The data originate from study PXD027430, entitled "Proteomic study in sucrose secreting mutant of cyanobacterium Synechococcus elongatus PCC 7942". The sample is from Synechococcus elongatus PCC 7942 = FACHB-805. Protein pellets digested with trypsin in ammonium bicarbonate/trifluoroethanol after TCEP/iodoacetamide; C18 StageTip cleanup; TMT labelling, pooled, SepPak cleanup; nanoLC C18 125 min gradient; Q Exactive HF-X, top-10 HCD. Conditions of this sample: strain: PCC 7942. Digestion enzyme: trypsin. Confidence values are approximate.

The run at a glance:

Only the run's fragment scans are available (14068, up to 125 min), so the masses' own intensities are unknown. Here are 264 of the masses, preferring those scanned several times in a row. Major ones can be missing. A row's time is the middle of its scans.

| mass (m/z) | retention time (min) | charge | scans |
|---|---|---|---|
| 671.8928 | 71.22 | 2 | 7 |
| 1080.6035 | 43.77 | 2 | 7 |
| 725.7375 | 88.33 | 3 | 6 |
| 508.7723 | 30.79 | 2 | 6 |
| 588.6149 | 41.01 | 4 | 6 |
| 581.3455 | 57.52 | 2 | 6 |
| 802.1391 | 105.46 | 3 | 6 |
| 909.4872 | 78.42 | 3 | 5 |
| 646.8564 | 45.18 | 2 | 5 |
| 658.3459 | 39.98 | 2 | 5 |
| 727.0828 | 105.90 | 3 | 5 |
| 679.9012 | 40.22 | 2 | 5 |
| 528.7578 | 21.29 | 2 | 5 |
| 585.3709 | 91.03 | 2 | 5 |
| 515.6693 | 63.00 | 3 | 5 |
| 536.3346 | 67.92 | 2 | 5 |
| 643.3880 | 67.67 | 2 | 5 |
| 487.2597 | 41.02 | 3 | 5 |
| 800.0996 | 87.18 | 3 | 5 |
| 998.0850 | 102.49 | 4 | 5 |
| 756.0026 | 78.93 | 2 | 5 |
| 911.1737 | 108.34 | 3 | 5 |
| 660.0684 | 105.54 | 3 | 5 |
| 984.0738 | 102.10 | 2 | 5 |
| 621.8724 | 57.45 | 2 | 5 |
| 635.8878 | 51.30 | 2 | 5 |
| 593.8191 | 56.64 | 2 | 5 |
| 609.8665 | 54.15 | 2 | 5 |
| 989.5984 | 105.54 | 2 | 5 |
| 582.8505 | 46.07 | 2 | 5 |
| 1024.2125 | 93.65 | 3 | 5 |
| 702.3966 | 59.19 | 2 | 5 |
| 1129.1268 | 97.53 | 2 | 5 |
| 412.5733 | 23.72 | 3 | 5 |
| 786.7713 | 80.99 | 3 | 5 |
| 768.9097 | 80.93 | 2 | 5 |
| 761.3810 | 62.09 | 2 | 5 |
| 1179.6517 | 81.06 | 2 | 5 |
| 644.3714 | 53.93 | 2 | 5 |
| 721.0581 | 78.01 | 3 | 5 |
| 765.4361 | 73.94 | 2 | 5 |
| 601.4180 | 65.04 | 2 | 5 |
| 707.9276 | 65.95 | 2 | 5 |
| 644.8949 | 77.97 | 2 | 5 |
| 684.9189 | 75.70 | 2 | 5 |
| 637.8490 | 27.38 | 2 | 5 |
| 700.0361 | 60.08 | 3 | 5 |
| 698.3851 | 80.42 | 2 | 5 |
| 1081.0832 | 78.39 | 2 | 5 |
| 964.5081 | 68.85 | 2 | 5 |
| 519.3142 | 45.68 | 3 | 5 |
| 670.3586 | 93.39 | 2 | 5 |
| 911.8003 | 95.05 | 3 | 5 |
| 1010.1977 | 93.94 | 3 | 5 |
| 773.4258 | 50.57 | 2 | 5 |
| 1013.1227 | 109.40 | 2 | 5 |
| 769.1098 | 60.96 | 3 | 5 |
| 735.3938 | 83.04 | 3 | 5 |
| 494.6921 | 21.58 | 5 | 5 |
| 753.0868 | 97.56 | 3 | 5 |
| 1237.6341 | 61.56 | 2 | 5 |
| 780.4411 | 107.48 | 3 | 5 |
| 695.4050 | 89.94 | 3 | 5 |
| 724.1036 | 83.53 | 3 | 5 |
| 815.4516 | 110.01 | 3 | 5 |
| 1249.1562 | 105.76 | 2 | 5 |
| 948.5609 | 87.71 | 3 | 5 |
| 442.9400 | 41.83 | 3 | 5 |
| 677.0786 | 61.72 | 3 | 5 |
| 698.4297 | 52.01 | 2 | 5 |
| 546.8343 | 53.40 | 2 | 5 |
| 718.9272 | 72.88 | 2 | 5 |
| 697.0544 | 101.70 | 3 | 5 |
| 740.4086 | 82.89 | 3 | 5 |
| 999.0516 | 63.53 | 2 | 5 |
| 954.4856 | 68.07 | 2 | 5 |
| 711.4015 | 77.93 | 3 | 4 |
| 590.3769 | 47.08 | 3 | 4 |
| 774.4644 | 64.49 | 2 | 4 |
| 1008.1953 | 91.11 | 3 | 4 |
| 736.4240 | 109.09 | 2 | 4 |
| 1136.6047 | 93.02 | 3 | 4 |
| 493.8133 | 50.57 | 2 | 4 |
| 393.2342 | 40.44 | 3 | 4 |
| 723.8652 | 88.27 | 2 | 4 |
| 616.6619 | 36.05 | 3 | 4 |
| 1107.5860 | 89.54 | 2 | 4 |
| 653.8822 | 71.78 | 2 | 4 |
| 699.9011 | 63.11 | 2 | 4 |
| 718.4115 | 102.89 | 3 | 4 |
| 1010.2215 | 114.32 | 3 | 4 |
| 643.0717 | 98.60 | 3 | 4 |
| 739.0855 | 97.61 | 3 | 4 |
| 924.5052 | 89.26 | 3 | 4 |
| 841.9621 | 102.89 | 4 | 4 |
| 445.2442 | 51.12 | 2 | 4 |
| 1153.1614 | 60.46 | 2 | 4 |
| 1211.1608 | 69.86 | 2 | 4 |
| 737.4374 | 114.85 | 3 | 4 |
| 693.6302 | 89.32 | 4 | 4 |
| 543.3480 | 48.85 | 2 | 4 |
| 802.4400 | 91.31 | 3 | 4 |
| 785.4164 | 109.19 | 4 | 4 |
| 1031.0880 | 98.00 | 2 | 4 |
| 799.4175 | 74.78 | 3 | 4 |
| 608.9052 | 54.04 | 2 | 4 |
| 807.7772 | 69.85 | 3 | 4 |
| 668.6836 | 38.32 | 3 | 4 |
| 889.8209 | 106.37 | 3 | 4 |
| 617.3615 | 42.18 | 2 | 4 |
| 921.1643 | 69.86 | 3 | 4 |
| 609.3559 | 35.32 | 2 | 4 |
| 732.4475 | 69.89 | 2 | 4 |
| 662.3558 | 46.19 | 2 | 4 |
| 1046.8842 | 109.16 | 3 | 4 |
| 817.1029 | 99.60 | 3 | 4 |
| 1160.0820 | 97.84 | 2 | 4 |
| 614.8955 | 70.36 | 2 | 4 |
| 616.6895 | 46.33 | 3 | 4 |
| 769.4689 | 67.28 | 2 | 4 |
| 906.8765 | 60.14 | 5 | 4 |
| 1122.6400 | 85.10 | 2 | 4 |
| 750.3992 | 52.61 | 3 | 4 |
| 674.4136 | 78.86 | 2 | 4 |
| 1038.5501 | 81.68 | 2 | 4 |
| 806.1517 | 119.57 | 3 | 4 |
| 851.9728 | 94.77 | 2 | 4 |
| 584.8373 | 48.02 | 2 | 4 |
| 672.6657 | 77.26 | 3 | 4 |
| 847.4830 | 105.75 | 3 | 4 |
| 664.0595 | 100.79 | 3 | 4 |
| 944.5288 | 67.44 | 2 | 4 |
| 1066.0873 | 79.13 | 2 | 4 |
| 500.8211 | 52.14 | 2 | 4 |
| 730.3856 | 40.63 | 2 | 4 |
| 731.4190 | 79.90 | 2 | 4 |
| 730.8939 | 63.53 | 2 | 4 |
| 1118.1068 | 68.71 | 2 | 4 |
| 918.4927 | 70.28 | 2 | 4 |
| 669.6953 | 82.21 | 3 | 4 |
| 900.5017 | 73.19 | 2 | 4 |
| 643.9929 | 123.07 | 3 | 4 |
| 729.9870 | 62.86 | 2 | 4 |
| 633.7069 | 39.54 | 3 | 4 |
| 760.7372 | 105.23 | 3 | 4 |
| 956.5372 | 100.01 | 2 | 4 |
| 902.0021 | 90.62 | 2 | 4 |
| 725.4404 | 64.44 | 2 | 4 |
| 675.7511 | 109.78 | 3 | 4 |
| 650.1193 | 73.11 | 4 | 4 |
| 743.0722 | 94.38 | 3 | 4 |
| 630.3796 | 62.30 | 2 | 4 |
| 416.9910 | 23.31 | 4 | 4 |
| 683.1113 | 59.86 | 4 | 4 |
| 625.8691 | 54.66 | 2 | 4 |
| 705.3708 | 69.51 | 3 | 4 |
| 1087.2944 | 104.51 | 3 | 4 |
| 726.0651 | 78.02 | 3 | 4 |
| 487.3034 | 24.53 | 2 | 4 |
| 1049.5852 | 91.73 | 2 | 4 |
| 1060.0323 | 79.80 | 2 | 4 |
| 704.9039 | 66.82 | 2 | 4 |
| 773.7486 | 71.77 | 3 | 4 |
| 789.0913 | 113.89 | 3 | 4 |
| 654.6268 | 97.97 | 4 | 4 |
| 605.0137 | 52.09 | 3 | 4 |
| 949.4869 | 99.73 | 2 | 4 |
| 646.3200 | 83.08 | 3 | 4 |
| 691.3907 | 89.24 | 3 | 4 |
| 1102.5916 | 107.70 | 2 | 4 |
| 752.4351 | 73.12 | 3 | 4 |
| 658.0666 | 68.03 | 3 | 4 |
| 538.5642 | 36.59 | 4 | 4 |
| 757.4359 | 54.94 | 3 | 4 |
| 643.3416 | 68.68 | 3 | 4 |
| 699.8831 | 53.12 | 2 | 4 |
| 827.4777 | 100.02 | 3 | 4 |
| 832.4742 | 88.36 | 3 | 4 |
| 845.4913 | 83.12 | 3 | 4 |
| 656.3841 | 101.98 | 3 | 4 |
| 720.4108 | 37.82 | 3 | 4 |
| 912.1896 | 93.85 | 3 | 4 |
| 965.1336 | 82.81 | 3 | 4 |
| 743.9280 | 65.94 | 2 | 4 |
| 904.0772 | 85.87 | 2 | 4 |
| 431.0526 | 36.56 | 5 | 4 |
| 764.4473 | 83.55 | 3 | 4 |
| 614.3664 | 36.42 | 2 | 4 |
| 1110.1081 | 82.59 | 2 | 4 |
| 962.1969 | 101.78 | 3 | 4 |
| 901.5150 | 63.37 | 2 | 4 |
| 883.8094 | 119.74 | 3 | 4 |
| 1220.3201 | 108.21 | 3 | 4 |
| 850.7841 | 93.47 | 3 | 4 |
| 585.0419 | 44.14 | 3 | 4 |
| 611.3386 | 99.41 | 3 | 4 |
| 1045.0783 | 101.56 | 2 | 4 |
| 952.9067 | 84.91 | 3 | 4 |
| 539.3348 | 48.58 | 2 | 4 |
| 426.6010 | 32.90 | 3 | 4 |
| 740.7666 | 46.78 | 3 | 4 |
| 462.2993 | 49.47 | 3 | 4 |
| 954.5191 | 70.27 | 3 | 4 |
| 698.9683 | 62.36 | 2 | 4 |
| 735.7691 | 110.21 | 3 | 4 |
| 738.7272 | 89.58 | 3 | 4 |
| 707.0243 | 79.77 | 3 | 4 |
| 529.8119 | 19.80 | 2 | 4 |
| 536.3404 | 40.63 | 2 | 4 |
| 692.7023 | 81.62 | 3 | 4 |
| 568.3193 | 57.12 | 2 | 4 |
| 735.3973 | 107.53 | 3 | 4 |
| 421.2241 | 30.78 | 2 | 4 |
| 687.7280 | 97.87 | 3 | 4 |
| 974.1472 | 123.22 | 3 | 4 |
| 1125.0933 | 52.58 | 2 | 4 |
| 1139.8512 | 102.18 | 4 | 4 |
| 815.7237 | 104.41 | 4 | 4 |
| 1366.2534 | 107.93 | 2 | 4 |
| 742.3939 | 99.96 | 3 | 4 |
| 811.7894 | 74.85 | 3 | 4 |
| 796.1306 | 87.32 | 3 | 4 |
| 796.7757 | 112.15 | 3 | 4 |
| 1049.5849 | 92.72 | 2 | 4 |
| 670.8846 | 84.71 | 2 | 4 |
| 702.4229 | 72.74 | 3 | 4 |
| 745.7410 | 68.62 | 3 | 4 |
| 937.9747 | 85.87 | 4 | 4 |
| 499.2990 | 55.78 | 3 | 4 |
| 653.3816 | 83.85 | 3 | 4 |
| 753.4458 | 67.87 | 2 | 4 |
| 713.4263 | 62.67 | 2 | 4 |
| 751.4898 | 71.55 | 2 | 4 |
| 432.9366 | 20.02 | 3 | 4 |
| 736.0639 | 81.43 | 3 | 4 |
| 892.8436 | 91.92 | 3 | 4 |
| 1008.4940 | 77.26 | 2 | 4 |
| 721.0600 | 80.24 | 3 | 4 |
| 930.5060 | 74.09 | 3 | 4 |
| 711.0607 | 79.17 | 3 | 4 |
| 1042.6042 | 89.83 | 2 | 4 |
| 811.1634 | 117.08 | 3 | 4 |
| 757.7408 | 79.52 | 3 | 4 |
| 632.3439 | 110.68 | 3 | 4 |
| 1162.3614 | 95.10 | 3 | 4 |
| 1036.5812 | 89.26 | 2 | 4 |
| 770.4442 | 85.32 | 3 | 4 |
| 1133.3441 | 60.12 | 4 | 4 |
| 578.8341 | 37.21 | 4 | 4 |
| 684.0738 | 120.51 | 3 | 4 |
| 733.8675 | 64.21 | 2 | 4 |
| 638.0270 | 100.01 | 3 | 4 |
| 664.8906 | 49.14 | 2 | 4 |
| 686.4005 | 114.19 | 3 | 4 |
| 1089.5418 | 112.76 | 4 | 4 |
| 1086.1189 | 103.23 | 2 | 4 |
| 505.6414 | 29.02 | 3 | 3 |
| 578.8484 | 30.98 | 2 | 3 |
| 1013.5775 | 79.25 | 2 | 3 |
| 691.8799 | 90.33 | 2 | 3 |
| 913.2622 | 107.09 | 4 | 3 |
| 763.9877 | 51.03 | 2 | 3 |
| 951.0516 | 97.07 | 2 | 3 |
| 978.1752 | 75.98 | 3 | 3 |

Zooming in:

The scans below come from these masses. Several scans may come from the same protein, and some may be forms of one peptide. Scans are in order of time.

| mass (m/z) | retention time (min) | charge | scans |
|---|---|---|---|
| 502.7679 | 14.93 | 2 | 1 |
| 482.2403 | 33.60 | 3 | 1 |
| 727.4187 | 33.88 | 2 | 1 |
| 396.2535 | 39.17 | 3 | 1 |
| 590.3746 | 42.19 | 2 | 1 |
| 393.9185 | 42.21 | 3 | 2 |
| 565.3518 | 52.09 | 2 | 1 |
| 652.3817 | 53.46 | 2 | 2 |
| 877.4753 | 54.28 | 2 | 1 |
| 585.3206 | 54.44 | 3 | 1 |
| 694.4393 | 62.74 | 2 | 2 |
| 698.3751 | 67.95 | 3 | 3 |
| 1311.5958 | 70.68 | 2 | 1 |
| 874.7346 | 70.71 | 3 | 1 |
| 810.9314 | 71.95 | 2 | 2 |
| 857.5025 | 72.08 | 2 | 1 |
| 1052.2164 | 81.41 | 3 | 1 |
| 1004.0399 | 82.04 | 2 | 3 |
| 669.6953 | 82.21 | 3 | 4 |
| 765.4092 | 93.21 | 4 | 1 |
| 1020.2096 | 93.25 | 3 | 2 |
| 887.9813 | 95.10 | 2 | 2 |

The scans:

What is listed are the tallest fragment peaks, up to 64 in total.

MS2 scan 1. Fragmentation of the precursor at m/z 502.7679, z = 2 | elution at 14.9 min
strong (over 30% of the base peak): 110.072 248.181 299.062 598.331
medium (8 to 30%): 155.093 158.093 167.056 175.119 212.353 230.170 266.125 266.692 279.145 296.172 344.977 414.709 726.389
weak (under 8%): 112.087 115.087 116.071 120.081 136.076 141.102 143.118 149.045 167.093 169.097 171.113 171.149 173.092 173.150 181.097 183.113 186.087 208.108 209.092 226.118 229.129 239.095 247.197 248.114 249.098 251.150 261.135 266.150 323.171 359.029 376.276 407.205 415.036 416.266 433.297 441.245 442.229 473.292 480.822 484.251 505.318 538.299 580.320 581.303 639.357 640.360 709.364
Ion assignments: imm H = 110.072 | y6+ = 598.331 | b2+ = 279.145 | y1+ = 175.119 | int. HQ = 266.125 | y1-NH3+ = 158.093 | y7+ = 726.389 | y6-NH3+ = 581.303 | imm R-NH3 = 112.087 | y6-H2O+ = 580.320 | y7-NH3+ = 709.364 | y5-NH3+ = 484.251 | b3+ = 407.205 | b2-H2O+ = 261.135 | int. PA-CO = 141.102 | int. PA = 169.097 | int. QP = 226.118 | int. PPA = 266.150 | int. QPP = 323.171 | a2+ = 251.150
Shortlist: {"[+42.0106]-VHQPPAGTR": "90%"}
Source protein: ATP phosphoribosyltransferase regulatory subunit (hisZ, Q55267)

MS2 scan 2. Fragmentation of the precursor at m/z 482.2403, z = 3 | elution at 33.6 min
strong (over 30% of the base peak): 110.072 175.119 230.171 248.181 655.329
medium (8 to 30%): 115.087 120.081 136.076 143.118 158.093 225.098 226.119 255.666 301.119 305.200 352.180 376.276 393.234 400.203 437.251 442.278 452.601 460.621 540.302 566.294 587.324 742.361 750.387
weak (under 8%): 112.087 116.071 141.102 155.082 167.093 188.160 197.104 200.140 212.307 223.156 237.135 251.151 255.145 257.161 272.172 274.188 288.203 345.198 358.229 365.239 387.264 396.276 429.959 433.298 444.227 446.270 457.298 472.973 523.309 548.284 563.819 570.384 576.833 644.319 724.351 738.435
Ion assignments: imm H = 110.072 | intact tag = 230.171 | y1+ = 175.119 | b3+ = 655.329 | y4+ = 566.294 | imm Y = 136.076 | imm F = 120.081 | y3+ = 437.251 | y1-NH3+ = 158.093 | b1+ = 393.234 | b4+ = 742.361 | int. SH = 225.098 | y5++ = 352.180 | b2+ = 540.302 | imm R-NH3 = 112.087 | y2-NH3+ = 257.161 | a1+ = 365.239 | int. SH-CO = 197.104 | b4-H2O+ = 724.351 | y2+ = 274.188 | y4-H2O+ = 548.284
Shortlist: {"[+229.1629]-YFDSHEYVR": "99%"}
Source protein: Glycine cleavage system H protein (gcvH, Q31LJ3)

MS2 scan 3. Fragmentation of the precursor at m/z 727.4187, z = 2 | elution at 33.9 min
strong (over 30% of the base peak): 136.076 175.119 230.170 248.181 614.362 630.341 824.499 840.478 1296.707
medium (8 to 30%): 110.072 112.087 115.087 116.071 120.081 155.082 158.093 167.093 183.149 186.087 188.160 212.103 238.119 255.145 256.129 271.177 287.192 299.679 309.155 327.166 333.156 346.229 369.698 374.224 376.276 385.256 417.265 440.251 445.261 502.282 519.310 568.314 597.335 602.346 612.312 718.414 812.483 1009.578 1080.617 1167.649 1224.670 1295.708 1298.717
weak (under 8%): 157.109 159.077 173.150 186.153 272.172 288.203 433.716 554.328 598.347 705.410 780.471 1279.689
Ion assignments: y1+ = 175.119 | b5+ = 630.341 | intact tag = 230.170 | b7+ = 840.478 | y8+ = 824.499 | y6+ = 614.362 | a5+ = 602.346 | int. PGTA = 327.166 | b4+ = 502.282 | y1-NH3+ = 158.093 | a7+ = 812.483 | y6-NH3+ = 597.335 | b3+ = 445.261 | b2+ = 374.224 | imm R-NH3 = 112.087 | b1+ = 287.192 | y10+ = 1009.578 | precursor-H2O++ = 718.414 | a3+ = 417.265 | a2+ = 346.229 | int. PGT-H2O = 238.119 | y12+ = 1167.649 | y11+ = 1080.617 | y2-NH3+ = 271.177 | int. PGT = 256.129 | int. PGTAI = 440.251 | y2+ = 288.203 | y1-H2O+ = 157.109
Shortlist: {"[+229.1629]-GSAGQPIPGTAIR": "99%"}
Source protein: Long-chain-fatty-acid CoA ligase (Synpcc7942_0918, Q31PS1)

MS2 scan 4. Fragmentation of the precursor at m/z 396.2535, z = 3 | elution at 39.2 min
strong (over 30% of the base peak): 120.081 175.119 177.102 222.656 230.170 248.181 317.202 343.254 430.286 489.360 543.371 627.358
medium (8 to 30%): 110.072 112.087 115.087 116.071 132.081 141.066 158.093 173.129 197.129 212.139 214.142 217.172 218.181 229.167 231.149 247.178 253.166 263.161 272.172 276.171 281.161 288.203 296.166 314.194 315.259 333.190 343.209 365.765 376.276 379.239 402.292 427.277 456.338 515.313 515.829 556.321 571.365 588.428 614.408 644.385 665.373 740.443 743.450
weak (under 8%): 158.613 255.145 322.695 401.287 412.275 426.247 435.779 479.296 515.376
Ion assignments: y1+ = 175.119 | b2+ = 430.286 | y3++ = 222.656 | intact tag = 230.170 | b1+ = 317.202 | b3+ = 543.371 | y5-NH3+ = 627.358 | a2+ = 402.292 | b4+ = 614.408 | imm R-NH3 = 112.087 | y3-NH3+ = 427.277 | y1-NH3+ = 158.093 | y4-NH3+ = 556.321 | b5+ = 743.450 | y6-NH3+ = 740.443 | y5+ = 644.385 | y6++ = 379.239 | y2-NH3+ = 314.194 | y3-NH3++ = 214.142 | a3+ = 515.376 | b2-H2O+ = 412.275 | y5++ = 322.695 | y7++ = 435.779
Shortlist: {"[+229.1629]-SLLAELRR": "99%"}
Source protein: Uncharacterized protein (Synpcc7942_1362, Q31NH7)

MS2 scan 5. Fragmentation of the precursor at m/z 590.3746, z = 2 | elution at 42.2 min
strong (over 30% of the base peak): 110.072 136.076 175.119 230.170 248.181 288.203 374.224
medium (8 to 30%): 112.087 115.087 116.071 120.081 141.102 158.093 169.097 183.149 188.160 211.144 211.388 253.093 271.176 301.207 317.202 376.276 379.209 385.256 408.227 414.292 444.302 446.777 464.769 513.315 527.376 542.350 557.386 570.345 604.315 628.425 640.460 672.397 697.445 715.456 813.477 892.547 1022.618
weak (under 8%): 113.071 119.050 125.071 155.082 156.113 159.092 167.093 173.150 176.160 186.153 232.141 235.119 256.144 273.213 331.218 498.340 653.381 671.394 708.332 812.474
Ion assignments: y1+ = 175.119 | intact tag = 230.170 | y2+ = 288.203 | imm H = 110.072 | b3+ = 527.376 | y1-NH3+ = 158.093 | b2+ = 414.292 | b4+ = 640.460 | b1+ = 301.207 | imm R-NH3 = 112.087 | b6+ = 892.547 | y2-NH3+ = 271.176 | b6++ = 446.777 | a1+ = 273.213
Shortlist: {"[+229.1629]-ALLLHDLR": "99%"}
Source protein: ATP phosphoribosyltransferase regulatory subunit (hisZ, Q55267)

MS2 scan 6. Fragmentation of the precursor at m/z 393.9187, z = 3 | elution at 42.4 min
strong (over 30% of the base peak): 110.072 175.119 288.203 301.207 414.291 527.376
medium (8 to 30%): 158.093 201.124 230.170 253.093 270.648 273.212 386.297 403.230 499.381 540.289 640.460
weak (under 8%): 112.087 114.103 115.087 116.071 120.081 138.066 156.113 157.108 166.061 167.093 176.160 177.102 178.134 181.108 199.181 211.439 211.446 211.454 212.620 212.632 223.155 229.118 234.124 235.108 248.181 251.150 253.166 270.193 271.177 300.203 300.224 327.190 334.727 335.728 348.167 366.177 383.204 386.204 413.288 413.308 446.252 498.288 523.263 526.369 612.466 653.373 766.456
Same neutral mass as scan 5, at another charge and at about the same time. Recurring here: scan 5's b1+, b2+, b3+, b4+, y1+ and y2+.
Ion assignments: y2+ = 288.203 | b2+ = 414.291 | imm H = 110.072 | b3+ = 527.376 | b1+ = 301.207 | y1+ = 175.119 | y4++ = 270.648 | y3+ = 403.230 | y4+ = 540.289 | a2+ = 386.297 | int. HD = 253.093 | a3+ = 499.381 | intact tag = 230.170 | a1+ = 273.212 | b4+ = 640.460 | int. DL-CO = 201.124 | y1-NH3+ = 158.093 | y5+ = 653.373 | y2-NH3+ = 271.177 | int. LHD = 366.177 | int. LH = 251.150 | y4-NH3+ = 523.263 | imm R-NH3 = 112.087 | y3-NH3+ = 386.204 | int. DL = 229.118 | y5++ = 327.190 | a4+ = 612.466 | y6+ = 766.456 | int. LH-CO = 223.155 | y2-H2O+ = 270.193 | y1-H2O+ = 157.108
Shortlist: {"[+229.1629]-ALLLHDLR": "99%"}
Source protein: ATP phosphoribosyltransferase regulatory subunit (hisZ, Q55267)

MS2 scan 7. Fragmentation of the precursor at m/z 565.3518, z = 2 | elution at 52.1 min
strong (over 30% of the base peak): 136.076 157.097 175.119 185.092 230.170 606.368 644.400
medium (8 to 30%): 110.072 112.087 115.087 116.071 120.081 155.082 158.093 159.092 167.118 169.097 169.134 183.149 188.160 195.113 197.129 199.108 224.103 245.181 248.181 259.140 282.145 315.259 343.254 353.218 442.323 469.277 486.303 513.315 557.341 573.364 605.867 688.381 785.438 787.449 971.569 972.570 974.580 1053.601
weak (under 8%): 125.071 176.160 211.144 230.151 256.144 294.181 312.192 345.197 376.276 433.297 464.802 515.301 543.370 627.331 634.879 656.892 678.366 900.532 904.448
Ion assignments: intact tag = 230.170 | y1+ = 175.119 | b4+ = 644.400 | b1+ = 343.254 | b3+ = 573.364 | y7+ = 787.449 | b2+ = 442.323 | a1+ = 315.259 | y1-NH3+ = 158.093 | y4-NH3+ = 469.277 | imm R-NH3 = 112.087 | y2-NH3+ = 259.140 | y5+ = 557.341 | y6+ = 688.381 | y4+ = 486.303 | int. PLT-H2O = 294.181 | int. PLT = 312.192
Shortlist: {"[+229.1629]-IVMAPLTR": "99%"}
Source protein: NADH:flavin oxidoreductases Old Yellow Enzyme family-like (Synpcc7942_0473, Q31R14)

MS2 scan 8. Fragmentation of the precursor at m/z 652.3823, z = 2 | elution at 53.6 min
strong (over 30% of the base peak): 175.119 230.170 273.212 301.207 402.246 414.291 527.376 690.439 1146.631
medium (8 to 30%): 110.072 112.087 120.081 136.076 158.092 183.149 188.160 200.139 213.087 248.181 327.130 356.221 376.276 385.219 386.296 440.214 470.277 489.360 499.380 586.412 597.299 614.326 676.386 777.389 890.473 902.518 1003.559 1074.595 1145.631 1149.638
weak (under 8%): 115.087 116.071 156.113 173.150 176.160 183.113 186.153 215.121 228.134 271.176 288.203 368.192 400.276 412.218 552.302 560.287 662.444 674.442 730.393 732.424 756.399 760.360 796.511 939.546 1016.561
Ion assignments: intact tag = 230.170 | y1+ = 175.119 | y3+ = 402.246 | b2+ = 414.291 | b3+ = 527.376 | b1+ = 301.207 | b4+ = 690.439 | a1+ = 273.212 | imm Y = 136.076 | int. PDN = 327.130 | y5-NH3+ = 597.299 | y5+ = 614.326 | y1-NH3+ = 158.092 | y6+ = 777.389 | y8+ = 1003.559 | y3-NH3+ = 385.219 | b6+ = 902.518 | a2+ = 386.296 | int. PD = 213.087 | y7+ = 890.473 | int. NL-CO = 200.139 | a3+ = 499.380 | imm R-NH3 = 112.087 | int. PDNL = 440.214 | a4+ = 662.444 | y2+ = 288.203 | int. NL = 228.134 | y6-NH3+ = 760.360 | y2-NH3+ = 271.176 | b7+ = 1016.561
Shortlist: {"[+229.1629]-ALIYPDNLR": "99%"}
Source protein: Glycine cleavage system H protein (gcvH, Q31LJ3)

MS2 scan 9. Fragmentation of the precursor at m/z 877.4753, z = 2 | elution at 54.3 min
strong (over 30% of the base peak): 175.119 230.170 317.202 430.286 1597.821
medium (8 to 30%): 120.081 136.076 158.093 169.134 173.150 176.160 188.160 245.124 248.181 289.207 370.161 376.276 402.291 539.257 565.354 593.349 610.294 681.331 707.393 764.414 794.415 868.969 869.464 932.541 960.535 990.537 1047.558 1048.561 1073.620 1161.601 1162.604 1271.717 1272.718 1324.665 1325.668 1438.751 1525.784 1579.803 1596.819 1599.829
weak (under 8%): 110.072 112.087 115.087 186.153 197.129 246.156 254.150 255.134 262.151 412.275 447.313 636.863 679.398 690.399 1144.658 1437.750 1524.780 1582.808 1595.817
Ion assignments: intact tag = 230.170 | b1+ = 317.202 | b2+ = 430.286 | y1+ = 175.119 | a2+ = 402.291 | b3+ = 593.349 | b5+ = 764.414 | b4+ = 707.393 | imm Y = 136.076 | a1+ = 289.207 | y13+ isotope = 1325.668 | y11+ isotope = 1048.561 | y11+ = 1047.558 | b7+ = 960.535 | y12+ isotope = 1162.604 | precursor-NH3++ isotope = 869.464 | y12+ = 1161.601 | y13+ = 1324.665 | y7+ = 681.331 | y2-NH3+ = 245.124 | y10+ = 990.537 | a3+ = 565.354 | precursor-NH3++ = 868.969 | y1-NH3+ = 158.093 | a7+ = 932.541 | int. PV-CO = 169.134 | y6+ = 610.294 | y8+ = 794.415 | b11+ = 1272.718 | b8+ = 1073.620 | y5+ = 539.257 | imm R-NH3 = 112.087 | y14+ = 1437.750 | int. GPV = 254.150 | a4+ = 679.398 | b2-H2O+ = 412.275 | int. PV = 197.129 | b9+ = 1144.658 | y2+ = 262.151
Shortlist: {"[+229.1629]-SLYNGPVIAAGGYSR": "99%"}
Source protein: NADH:flavin oxidoreductases Old Yellow Enzyme family-like (Synpcc7942_0473, Q31R14)

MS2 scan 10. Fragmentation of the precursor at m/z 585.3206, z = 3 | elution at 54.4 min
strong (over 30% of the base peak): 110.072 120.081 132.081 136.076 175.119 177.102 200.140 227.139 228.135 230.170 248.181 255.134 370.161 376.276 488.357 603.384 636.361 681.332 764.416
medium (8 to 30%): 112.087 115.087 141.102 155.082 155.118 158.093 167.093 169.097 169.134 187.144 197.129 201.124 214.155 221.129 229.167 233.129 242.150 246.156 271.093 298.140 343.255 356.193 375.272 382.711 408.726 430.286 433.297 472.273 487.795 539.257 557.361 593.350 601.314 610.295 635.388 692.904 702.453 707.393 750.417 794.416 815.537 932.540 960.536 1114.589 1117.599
The same neutral mass as scan 9, at another charge and at about the same time. The peaks in common include that scan's b4+, b5+, b7+, y1+, y5+, y6+, y7+ and y8+.
Ion assignments: intact tag = 230.170 | imm Y = 136.076 | y1+ = 175.119 | b5+ = 764.416 | y7+ = 681.332 | y6+ = 610.295 | y5+ = 539.257 | b3+ = 593.350 | y8+ = 794.416 | b2+ = 430.286 | y1-NH3+ = 158.093 | b7+ = 960.536 | b4+ = 707.393 | a7+ = 932.540 | imm R-NH3 = 112.087
Shortlist: {"[+229.1629]-SLYNGPVIAAGGYSR": "98%"}
Source protein: NADH:flavin oxidoreductases Old Yellow Enzyme family-like (Synpcc7942_0473, Q31R14)

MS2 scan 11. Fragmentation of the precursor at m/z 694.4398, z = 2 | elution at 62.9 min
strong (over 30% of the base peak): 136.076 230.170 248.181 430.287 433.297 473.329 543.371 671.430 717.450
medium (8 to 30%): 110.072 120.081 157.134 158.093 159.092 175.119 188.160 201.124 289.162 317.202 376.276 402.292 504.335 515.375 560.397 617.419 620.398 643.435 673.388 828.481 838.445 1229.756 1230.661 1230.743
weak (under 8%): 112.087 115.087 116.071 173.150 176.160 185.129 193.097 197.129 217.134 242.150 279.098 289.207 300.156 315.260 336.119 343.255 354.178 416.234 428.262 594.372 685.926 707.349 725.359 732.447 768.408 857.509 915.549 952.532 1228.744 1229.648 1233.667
Ion assignments: intact tag = 230.170 | y2+ = 473.329 | b2+ = 430.287 | b4+ = 671.430 | y4+ = 717.450 | b3+ = 543.371 | b1+ = 317.202 | y1+ = 376.276 | imm F = 120.081 | y3+ = 620.398 | a2+ = 402.292 | a4+ = 643.435 | y5-NH3+ = 828.481 | a3+ = 515.375 | a1+ = 289.207 | precursor-NH3++ = 685.926 | b6+ = 915.549
Shortlist: {"[+229.1629]-SLLQPFPK[+229.1629]": "99%"}
Source protein: ATP phosphoribosyltransferase regulatory subunit (hisZ, Q55267)

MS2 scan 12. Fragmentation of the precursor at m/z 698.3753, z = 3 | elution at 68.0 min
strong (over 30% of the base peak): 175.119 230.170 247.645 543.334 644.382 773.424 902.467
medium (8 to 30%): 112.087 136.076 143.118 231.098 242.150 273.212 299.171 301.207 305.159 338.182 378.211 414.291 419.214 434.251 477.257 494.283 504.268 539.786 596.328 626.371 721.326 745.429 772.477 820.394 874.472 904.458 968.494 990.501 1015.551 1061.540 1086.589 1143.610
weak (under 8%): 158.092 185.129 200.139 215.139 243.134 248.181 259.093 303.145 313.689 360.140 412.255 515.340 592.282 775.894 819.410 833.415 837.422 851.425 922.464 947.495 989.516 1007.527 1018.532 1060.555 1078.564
Ion assignments: b6+ = 902.467 | y1+ = 175.119 | b5+ = 773.424 | y3++ = 247.645 | b3+ = 543.334 | intact tag = 230.170 | b4+ = 644.382 | b1+ = 301.207 | b2+ = 414.291 | y3+ = 494.283 | b9+ = 1143.610 | a6+ = 874.472 | y9-NH3+ = 1061.540 | y8-NH3+ = 990.501 | b4-H2O+ = 626.371 | y3-NH3+ = 477.257 | b7+ = 1015.551 | imm R-NH3 = 112.087 | y6-NH3+ = 820.394 | y4++ = 305.159 | y5-NH3+ = 721.326 | y8++ = 504.268 | y10++ = 596.328 | a1+ = 273.212 | int. IAG = 242.150 | imm Y = 136.076 | a5+ = 745.429 | y9++ = 539.786 | int. ET = 231.098 | y6++ = 419.214 | b8+ = 1086.589 | y4-NH3+ = 592.282 | int. EE = 259.093 | y8+ = 1007.527 | y6+ = 837.422 | y9+ = 1078.564 | int. ETE = 360.140 | y9-H2O+ = 1060.555 | int. LE = 243.134 | y13++ = 775.894 | int. LE-CO = 215.139 | a3+ = 515.340 | y6-H2O+ = 819.410 | y8-H2O+ = 989.516 | y1-NH3+ = 158.092 | int. IA = 185.129
Shortlist: {"[+229.1629]-ALETEEIAGIVEDYRR": "99%"}
Source protein: NADH:flavin oxidoreductases Old Yellow Enzyme family-like (Synpcc7942_0473, Q31R14)

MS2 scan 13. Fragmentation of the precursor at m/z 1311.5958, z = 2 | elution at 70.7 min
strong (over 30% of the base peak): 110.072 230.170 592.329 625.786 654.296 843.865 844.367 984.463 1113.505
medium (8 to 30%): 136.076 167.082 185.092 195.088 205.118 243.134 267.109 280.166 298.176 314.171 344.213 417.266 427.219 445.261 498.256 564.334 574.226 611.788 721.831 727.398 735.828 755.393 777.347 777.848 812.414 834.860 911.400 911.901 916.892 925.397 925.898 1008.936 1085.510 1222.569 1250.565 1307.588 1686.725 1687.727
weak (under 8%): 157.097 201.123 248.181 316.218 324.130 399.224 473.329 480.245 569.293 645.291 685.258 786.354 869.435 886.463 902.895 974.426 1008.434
Ion assignments: b13++ isotope = 844.367 | b7+ = 984.463 | b13++ = 843.865 | imm H = 110.072 | b8+ = 1113.505 | b3+ = 592.329 | intact tag = 230.170 | b4+ = 755.393 | b2+ = 445.261 | b1+ = 344.213 | int. PSLE = 427.219 | b14++ isotope = 925.898 | b11++ = 735.828 | b13-H2O++ = 834.860 | int. PS = 185.092 | b9+ = 1250.565 | int. PSL-H2O = 280.166 | b13+ isotope = 1687.727 | int. PSLEA = 498.256 | imm Y = 136.076 | b14++ = 925.397 | b16-NH3++ = 1008.936 | int. PS-H2O = 167.082 | int. PSL = 298.176 | b12-H2O++ isotope = 777.848 | b13+ = 1686.725 | a8+ = 1085.510 | b5+ = 812.414 | a3+ = 564.334 | b12-H2O++ = 777.347 | a9+ = 1222.569 | a2+ = 417.266 | int. LEA = 314.171 | y2+ = 205.118 | a4+ = 727.398 | int. HG = 195.088 | b10+ = 1307.588 | int. EH = 267.109 | int. LE = 243.134 | b14-NH3++ = 916.892 | b6+ = 869.435 | int. PSLEAA = 569.293 | a1+ = 316.218 | b12++ = 786.354 | int. PS-CO = 157.097 | b16-H2O++ = 1008.434 | int. SL = 201.123 | int. EHG = 324.130
Shortlist: {"[+229.1629]-NTFYGGDEHGYTDYPSLEAASV": "99%"}
Source protein: NADH:flavin oxidoreductases Old Yellow Enzyme family-like (Synpcc7942_0473, Q31R14)

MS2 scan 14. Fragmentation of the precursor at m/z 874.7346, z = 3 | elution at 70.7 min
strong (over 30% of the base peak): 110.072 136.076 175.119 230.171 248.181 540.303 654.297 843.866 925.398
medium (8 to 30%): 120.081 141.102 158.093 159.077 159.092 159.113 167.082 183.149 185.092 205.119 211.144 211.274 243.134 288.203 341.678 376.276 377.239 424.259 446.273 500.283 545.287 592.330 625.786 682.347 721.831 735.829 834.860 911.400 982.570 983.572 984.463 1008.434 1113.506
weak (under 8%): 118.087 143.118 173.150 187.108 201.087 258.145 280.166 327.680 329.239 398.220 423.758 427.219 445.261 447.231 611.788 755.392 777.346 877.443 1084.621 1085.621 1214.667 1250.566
Same neutral mass as scan 13, at another charge and at about the same time. Shared peaks include that scan's b4+, b7+, b8+, b9+, b11++, b13++, b14++ and y2+.
Ion assignments: b13++ = 843.866 | intact tag = 230.171 | imm H = 110.072 | imm Y = 136.076 | b14++ = 925.398 | b10++ = 654.297 | b7+ = 984.463 | b8+ = 1113.506 | b16-H2O++ = 1008.434 | y2+ = 205.119 | b9++ = 625.786 | b11++ = 735.829 | imm F = 120.081 | b13-H2O++ = 834.860 | int. PS-H2O = 167.082 | int. PS = 185.092 | b3+ = 592.330 | int. AS = 159.077 | int. LE = 243.134 | y2-H2O+ = 187.108 | b9+ = 1250.566 | b2+ = 445.261 | b4+ = 755.392 | b12-H2O++ = 777.346 | int. EA = 201.087 | y1+ = 118.087 | y3-H2O+ = 258.145 | int. PSLE = 427.219
Shortlist: {"[+229.1629]-NTFYGGDEHGYTDYPSLEAASV": "99%"}
Source protein: NADH:flavin oxidoreductases Old Yellow Enzyme family-like (Synpcc7942_0473, Q31R14)

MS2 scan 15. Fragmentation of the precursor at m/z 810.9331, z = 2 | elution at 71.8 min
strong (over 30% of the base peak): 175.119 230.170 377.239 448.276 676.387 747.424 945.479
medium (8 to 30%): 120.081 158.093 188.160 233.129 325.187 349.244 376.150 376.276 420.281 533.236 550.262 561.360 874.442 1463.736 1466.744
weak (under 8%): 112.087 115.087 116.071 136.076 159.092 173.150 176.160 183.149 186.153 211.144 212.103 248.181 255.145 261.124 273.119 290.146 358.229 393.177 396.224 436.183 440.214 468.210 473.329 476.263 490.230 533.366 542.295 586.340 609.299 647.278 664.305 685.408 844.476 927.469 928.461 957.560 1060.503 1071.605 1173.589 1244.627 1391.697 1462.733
Ion assignments: intact tag = 230.170 | y1+ = 175.119 | b4+ = 676.387 | y8+ = 945.479 | b1+ = 377.239 | b5+ = 747.424 | b2+ = 448.276 | a1+ = 349.244 | y4-NH3+ = 533.236 | y4+ = 550.262 | int. PLN = 325.187 | int. PY-CO = 233.129 | y7+ = 874.442 | b3+ = 561.360 | y1-NH3+ = 158.093 | a2+ = 420.281 | int. PYD = 376.150 | imm F = 120.081 | y5-NH3+ = 647.278 | imm R-NH3 = 112.087 | int. PL-CO = 183.149 | b8+ = 1071.605 | y11+ = 1244.627 | imm Y = 136.076 | y9+ = 1060.503 | int. PL = 211.144 | int. PY = 261.124 | y2-NH3+ = 273.119 | b6+ = 844.476 | b7+ = 957.560 | int. APLN = 396.224 | y3-NH3+ = 436.183 | a3+ = 533.366 | y2+ = 290.146 | y8-H2O+ = 927.469 | y8-NH3+ = 928.461 | int. NP = 212.103 | y10+ = 1173.589 | y5+ = 664.305
Shortlist: {"[+229.1629]-FALDAPLNPYDR": "99%"}
Source protein: NADH:flavin oxidoreductases Old Yellow Enzyme family-like (Synpcc7942_0473, Q31R14)

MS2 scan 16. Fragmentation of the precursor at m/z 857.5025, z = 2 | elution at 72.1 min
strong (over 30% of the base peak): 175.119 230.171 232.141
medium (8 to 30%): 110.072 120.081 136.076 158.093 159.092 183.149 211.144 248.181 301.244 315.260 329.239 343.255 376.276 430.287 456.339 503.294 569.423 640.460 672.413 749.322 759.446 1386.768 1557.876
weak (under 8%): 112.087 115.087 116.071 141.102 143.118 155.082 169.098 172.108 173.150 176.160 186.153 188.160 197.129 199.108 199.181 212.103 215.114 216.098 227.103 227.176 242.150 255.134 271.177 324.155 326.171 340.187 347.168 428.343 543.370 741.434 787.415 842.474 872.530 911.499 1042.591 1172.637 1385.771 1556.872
Ion assignments: intact tag = 230.171 | y1+ = 175.119 | b1+ = 329.239 | a1+ = 301.244 | y1-NH3+ = 158.093 | b5+ = 759.446 | b2+ = 430.287 | y4+ = 503.294 | y12+ isotope = 1386.768 | b4+ = 672.413 | imm R-NH3 = 112.087 | y7+ = 842.474 | b6+ = 872.530 | int. PLE = 340.187 | y12+ = 1385.771 | y9+ = 1042.591 | b3+ = 543.370 | y2-NH3+ = 271.177 | b5-H2O+ = 741.434
Shortlist: {"[+229.1629]-VTLESLPLESQLR": "99%"}
Source protein: ATP phosphoribosyltransferase regulatory subunit (hisZ, Q55267)
Another precursor seems to contribute: [+229.1629]-LLLAPPELNREETDWSEDGR (3+, m/z 857.11): y2+ = 232.141 | y3+ = 347.168 | b2+ = 456.339 | b3+ = 569.423 | b4+ = 640.460 | y6+ = 749.322

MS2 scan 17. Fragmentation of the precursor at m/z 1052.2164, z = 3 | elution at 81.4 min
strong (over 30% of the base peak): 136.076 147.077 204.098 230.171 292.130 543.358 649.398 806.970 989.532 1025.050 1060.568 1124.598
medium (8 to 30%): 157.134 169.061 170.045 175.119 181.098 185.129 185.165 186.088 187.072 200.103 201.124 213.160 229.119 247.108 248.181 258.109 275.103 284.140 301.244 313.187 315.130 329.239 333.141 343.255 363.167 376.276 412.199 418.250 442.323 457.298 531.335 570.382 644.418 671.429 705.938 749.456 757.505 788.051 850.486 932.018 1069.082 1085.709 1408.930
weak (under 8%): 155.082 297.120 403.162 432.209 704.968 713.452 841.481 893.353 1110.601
Ion assignments: imm Y = 136.076 | intact tag = 230.171 | b14++ = 989.532 | b6++ = 543.358 | b8++ = 649.398 | y1+ = 147.077 | b11++ = 806.970 | b15++ = 1025.050 | b16++ = 1060.568 | y2+ = 204.098 | int. QY = 292.130 | b17++ = 1124.598 | int. AQ = 200.103 | y2-NH3+ = 187.072 | b1+ = 329.239 | b9++ = 705.938 | int. AQY = 363.167 | y3-H2O+ = 315.130 | b12++ = 850.486 | b2+ = 457.298 | int. DL = 229.119 | int. LV-CO = 185.165 | int. AL = 185.129 | a1+ = 301.244 | b10++ = 749.456 | b6+ = 1085.709 | b3+ = 570.382 | int. LV = 213.160 | y3+ = 333.141 | b13++ = 932.018 | int. LS = 201.124 | y2-H2O+ = 186.088 | int. QAL = 313.187 | b4+ = 671.429 | int. DAA = 258.109 | int. AL-CO = 157.134 | b12-H2O++ = 841.481 | y4+ = 432.209
Shortlist: {"[+229.1629]-VQLTGK[+229.1629]PDLSDSYDAAQYQALVEGQ": "99%"}
Source protein: Glycine cleavage system H protein (gcvH, Q31LJ3)

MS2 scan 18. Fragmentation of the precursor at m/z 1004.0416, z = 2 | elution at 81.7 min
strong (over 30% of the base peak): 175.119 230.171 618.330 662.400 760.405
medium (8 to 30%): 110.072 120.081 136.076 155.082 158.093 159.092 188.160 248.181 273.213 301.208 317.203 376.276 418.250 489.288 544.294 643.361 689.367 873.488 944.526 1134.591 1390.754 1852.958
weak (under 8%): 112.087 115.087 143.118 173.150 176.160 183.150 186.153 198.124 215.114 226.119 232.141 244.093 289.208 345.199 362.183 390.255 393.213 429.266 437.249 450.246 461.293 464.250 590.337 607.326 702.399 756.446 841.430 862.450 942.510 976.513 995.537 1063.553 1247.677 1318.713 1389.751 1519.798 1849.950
Ion assignments: intact tag = 230.171 | y1+ = 175.119 | y6+ = 662.400 | b6+ = 760.405 | b4+ = 618.330 | b5+ = 689.367 | imm F = 120.081 | b1+ = 317.203 | b7+ = 873.488 | y12+ = 1134.591 | b2+ = 418.250 | y1-NH3+ = 158.093 | b3+ = 489.288 | b8+ = 944.526 | y15+ isotope = 1390.754 | y13+ = 1247.677 | y11+ = 1063.553 | a4+ = 590.337 | a1+ = 289.208 | imm R-NH3 = 112.087 | y14+ = 1318.713 | y15+ = 1389.751 | y4+ = 450.246 | y2+ = 232.141 | y3-NH3+ = 362.183 | a2+ = 390.255 | y2-NH3+ = 215.114 | y10+ = 976.513 | a3+ = 461.293
Shortlist: {"[+229.1629]-STAEAAIASGAADLVAFGR": "99%"}
Source protein: NADH:flavin oxidoreductases Old Yellow Enzyme family-like (Synpcc7942_0473, Q31R14)

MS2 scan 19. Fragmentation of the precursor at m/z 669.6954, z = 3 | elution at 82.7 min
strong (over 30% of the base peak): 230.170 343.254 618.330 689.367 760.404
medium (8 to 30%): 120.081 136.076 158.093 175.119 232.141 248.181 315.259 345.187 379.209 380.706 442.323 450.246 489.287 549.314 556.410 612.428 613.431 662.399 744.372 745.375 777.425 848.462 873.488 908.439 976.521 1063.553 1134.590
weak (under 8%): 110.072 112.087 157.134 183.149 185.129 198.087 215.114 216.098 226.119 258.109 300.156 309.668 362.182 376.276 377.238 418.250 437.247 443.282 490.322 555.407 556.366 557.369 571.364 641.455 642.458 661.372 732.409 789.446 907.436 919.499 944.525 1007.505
Same neutral mass as scan 18, at another charge. The peaks in common include that scan's b8+, y1+, y2+, y4+, y6+, y10+, y11+ and y12+.
Ion assignments: b6+ = 760.404 | b5+ = 689.367 | intact tag = 230.170 | b4+ = 618.330 | y6+ = 662.399 | y1+ = 175.119 | y11+ = 1063.553 | imm F = 120.081 | y4+ = 450.246 | y7-NH3++ = 380.706 | y10+ = 976.521 | y8+ = 848.462 | y5+ = 549.314 | y12+ = 1134.590 | y7+ = 777.425 | b7+ = 873.488 | y2+ = 232.141 | y1-NH3+ = 158.093 | b3+ = 489.287 | y3+ = 379.209 | y9+ = 919.499 | int. ASG = 216.098 | a6+ = 732.409 | int. ASG-H2O = 198.087 | y2-NH3+ = 215.114 | y3-NH3+ = 362.182 | a5+ = 661.372 | b2+ = 418.250 | int. AI-CO = 157.134 | int. AI = 185.129 | imm R-NH3 = 112.087 | b8+ = 944.525 | int. ADL = 300.156 | int. AAD = 258.109
Shortlist: {"[+229.1629]-STAEAAIASGAADLVAFGR": "99%"}
Source protein: NADH:flavin oxidoreductases Old Yellow Enzyme family-like (Synpcc7942_0473, Q31R14)

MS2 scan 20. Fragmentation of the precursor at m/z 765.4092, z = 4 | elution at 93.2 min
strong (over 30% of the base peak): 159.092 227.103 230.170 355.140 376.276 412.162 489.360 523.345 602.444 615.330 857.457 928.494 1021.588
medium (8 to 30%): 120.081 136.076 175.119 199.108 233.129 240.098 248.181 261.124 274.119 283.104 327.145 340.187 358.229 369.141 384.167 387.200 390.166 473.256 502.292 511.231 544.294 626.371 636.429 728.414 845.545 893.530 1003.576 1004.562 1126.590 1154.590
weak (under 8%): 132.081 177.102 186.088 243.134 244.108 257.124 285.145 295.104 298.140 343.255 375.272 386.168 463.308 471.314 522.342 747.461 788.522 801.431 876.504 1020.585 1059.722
Ion assignments: y1+ = 376.276 | y2+ = 489.360 | intact tag = 230.170 | b4+ = 615.330 | b6+ = 857.457 | b7+ = 928.494 | y3+ = 602.444 | imm W = 159.092 | imm Y = 136.076 | b5+ = 728.414 | y5+ = 845.545 | int. PEI = 340.187 | b3+ = 544.294 | b9+ = 1154.590 | int. PYE = 390.166 | a9+ = 1126.590 | b2+ = 473.256 | y4+ = 788.522 | int. EAP = 298.140
Shortlist: {"[+229.1629]-NEAALEAPEILNSDPYEQGWLLK[+229.1629]": "99%"}
Source protein: Glycine cleavage system H protein (gcvH, Q31LJ3)

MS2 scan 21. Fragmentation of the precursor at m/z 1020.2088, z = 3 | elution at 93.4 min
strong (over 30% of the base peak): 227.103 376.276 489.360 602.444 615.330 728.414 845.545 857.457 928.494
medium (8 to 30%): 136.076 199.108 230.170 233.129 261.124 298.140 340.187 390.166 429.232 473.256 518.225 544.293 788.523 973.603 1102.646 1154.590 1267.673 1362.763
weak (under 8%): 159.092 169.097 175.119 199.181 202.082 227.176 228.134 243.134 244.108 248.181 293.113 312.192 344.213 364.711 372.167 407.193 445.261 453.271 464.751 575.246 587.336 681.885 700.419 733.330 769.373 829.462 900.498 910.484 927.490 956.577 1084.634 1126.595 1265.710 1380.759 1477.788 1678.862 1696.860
Same neutral mass as scan 20, in a different charge state and at about the same time. The peaks in common include scan 20's b6+, b7+, b9+, y1+, y2+, y3+, y4+ and y5+.
Ion assignments: b7+ = 928.494 | b6+ = 857.457 | y1+ = 376.276 | b4+ = 615.330 | y2+ = 489.360 | int. PE = 227.103 | b5+ = 728.414 | y3+ = 602.444 | y5+ = 845.545 | b9+ = 1154.590 | y9+ = 1362.763 | int. PY-CO = 233.129 | intact tag = 230.170 | b3+ = 544.293 | int. PEI = 340.187 | int. PY = 261.124 | b2+ = 473.256 | int. PYE = 390.166 | y6+ = 973.603 | y4+ = 788.523 | int. PE-CO = 199.108 | imm Y = 136.076 | y7+ = 1102.646 | int. EAP = 298.140 | int. PYEQ = 518.225 | b10+ = 1267.673 | b1+ = 344.213 | a6+ = 829.462 | y6-NH3+ = 956.577 | int. NS = 202.082 | a5+ = 700.419 | imm W = 159.092 | int. LN = 228.134 | int. LE = 243.134 | a4+ = 587.336 | int. GW = 244.108 | a7+ = 900.498 | b11+ = 1380.759 | int. AP = 169.097 | int. PEIL = 453.271 | y8+ = 1265.710 | a2+ = 445.261 | a9+ = 1126.595 | int. YE = 293.113 | int. PYEQG = 575.246 | y9++ = 681.885 | y7-H2O+ = 1084.634 | b14+ = 1696.860 | int. IL-CO = 199.181 | y12+ = 1678.862 | y10+ = 1477.788 | int. IL = 227.176 | int. QGW = 372.167 | b7-H2O+ = 910.484
Shortlist: {"[+229.1629]-NEAALEAPEILNSDPYEQGWLLK[+229.1629]": "99%"}
Source protein: Glycine cleavage system H protein (gcvH, Q31LJ3)

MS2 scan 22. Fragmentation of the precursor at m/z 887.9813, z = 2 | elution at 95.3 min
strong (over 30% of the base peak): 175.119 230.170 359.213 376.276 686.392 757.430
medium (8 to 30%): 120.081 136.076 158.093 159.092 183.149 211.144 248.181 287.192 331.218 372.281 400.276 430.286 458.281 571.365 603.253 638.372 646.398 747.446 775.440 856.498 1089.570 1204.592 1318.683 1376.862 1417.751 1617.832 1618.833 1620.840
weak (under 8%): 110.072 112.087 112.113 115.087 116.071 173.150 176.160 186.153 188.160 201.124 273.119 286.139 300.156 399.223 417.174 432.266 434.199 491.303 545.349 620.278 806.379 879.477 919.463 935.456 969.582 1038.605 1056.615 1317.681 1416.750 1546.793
Ion assignments: intact tag = 230.170 | y1+ = 175.119 | b1+ = 359.213 | b4+ = 686.392 | b5+ = 757.430 | b2+ = 458.281 | a1+ = 331.218 | y10+ = 1089.570 | b6+ = 856.498 | imm W = 159.092 | a2+ = 430.286 | b3+ = 571.365 | y1-NH3+ = 158.093 | y11+ = 1204.592 | y5-NH3+ = 603.253 | imm R-NH3 = 112.087 | b8-H2O+ = 1038.605 | y12+ = 1317.681 | y13+ = 1416.750 | y7+ = 806.379 | y5+ = 620.278 | y4-NH3+ = 417.174 | b7+ = 969.582 | b8+ = 1056.615 | y2-NH3+ = 273.119 | y8+ = 919.463 | y4+ = 434.199 | int. LDA = 300.156 | int. IS = 201.124 | int. VLDA = 399.223 | int. DAV = 286.139
Shortlist: {"[+229.1629]-EVLDAVISVWGSDR": "99%"}
Source protein: NADH:flavin oxidoreductases Old Yellow Enzyme family-like (Synpcc7942_0473, Q31R14)

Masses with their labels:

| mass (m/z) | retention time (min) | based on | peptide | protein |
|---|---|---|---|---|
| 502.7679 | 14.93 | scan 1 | [+42.0106]-VHQPPAGTR | hisZ |
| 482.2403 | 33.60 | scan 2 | [+229.1629]-YFDSHEYVR | gcvH |
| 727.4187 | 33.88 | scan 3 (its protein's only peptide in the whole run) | [+229.1629]-GSAGQPIPGTAIR | Long-chain-fatty-acid CoA ligase (Q31PS1) (rests on one peptide) |
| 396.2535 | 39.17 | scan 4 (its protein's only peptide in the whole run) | [+229.1629]-SLLAELRR | Uncharacterized protein (Q31NH7) (rests on one peptide) |
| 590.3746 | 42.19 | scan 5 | [+229.1629]-ALLLHDLR | hisZ |
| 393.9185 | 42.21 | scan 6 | [+229.1629]-ALLLHDLR | hisZ |
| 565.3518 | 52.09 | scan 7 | [+229.1629]-IVMAPLTR | NADH:flavin oxidoreductases Old Yellow Enzyme family-like (Q31R14) |
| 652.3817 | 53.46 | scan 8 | [+229.1629]-ALIYPDNLR | gcvH |
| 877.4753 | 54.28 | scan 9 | [+229.1629]-SLYNGPVIAAGGYSR | NADH:flavin oxidoreductases Old Yellow Enzyme family-like (Q31R14) |
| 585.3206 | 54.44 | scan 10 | [+229.1629]-SLYNGPVIAAGGYSR | NADH:flavin oxidoreductases Old Yellow Enzyme family-like (Q31R14) |
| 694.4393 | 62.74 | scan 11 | [+229.1629]-SLLQPFPK[+229.1629] | hisZ |
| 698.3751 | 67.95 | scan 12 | [+229.1629]-ALETEEIAGIVEDYRR | NADH:flavin oxidoreductases Old Yellow Enzyme family-like (Q31R14) |
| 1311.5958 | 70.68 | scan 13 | [+229.1629]-NTFYGGDEHGYTDYPSLEAASV | NADH:flavin oxidoreductases Old Yellow Enzyme family-like (Q31R14) |
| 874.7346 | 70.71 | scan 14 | [+229.1629]-NTFYGGDEHGYTDYPSLEAASV | NADH:flavin oxidoreductases Old Yellow Enzyme family-like (Q31R14) |
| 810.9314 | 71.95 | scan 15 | [+229.1629]-FALDAPLNPYDR | NADH:flavin oxidoreductases Old Yellow Enzyme family-like (Q31R14) |
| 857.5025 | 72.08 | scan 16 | [+229.1629]-VTLESLPLESQLR | hisZ |
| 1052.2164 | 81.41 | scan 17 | [+229.1629]-VQLTGK[+229.1629]PDLSDSYDAAQYQALVEGQ | gcvH |
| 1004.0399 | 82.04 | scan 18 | [+229.1629]-STAEAAIASGAADLVAFGR | NADH:flavin oxidoreductases Old Yellow Enzyme family-like (Q31R14) |
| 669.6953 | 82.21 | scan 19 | [+229.1629]-STAEAAIASGAADLVAFGR | NADH:flavin oxidoreductases Old Yellow Enzyme family-like (Q31R14) |
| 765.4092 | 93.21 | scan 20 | [+229.1629]-NEAALEAPEILNSDPYEQGWLLK[+229.1629] | gcvH |
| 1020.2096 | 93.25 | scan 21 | [+229.1629]-NEAALEAPEILNSDPYEQGWLLK[+229.1629] | gcvH |
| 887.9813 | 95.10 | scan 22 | [+229.1629]-EVLDAVISVWGSDR | NADH:flavin oxidoreductases Old Yellow Enzyme family-like (Q31R14) |

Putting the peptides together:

- Scans 1, 5, 6, 11 and 16: 4 peptides of ATP phosphoribosyltransferase regulatory subunit (hisZ, Q55267). These scans cover residues 2-10, 172-179, 195-207 and 210-217 of its 420 residues.
- Scans 2, 8, 17, 20 and 21: 4 peptides of Glycine cleavage system H protein (gcvH, Q31LJ3). These scans cover residues 2-19 and 82-129 of its 129 residues.
- Scans 7, 9, 10, 12, 13, 14, 15, 18, 19 and 22: 7 peptides of NADH:flavin oxidoreductases Old Yellow Enzyme family-like (Synpcc7942_0473, Q31R14). These scans cover residues 22-29, 147-162, 213-226, 290-323 and 335-368 of its 368 residues.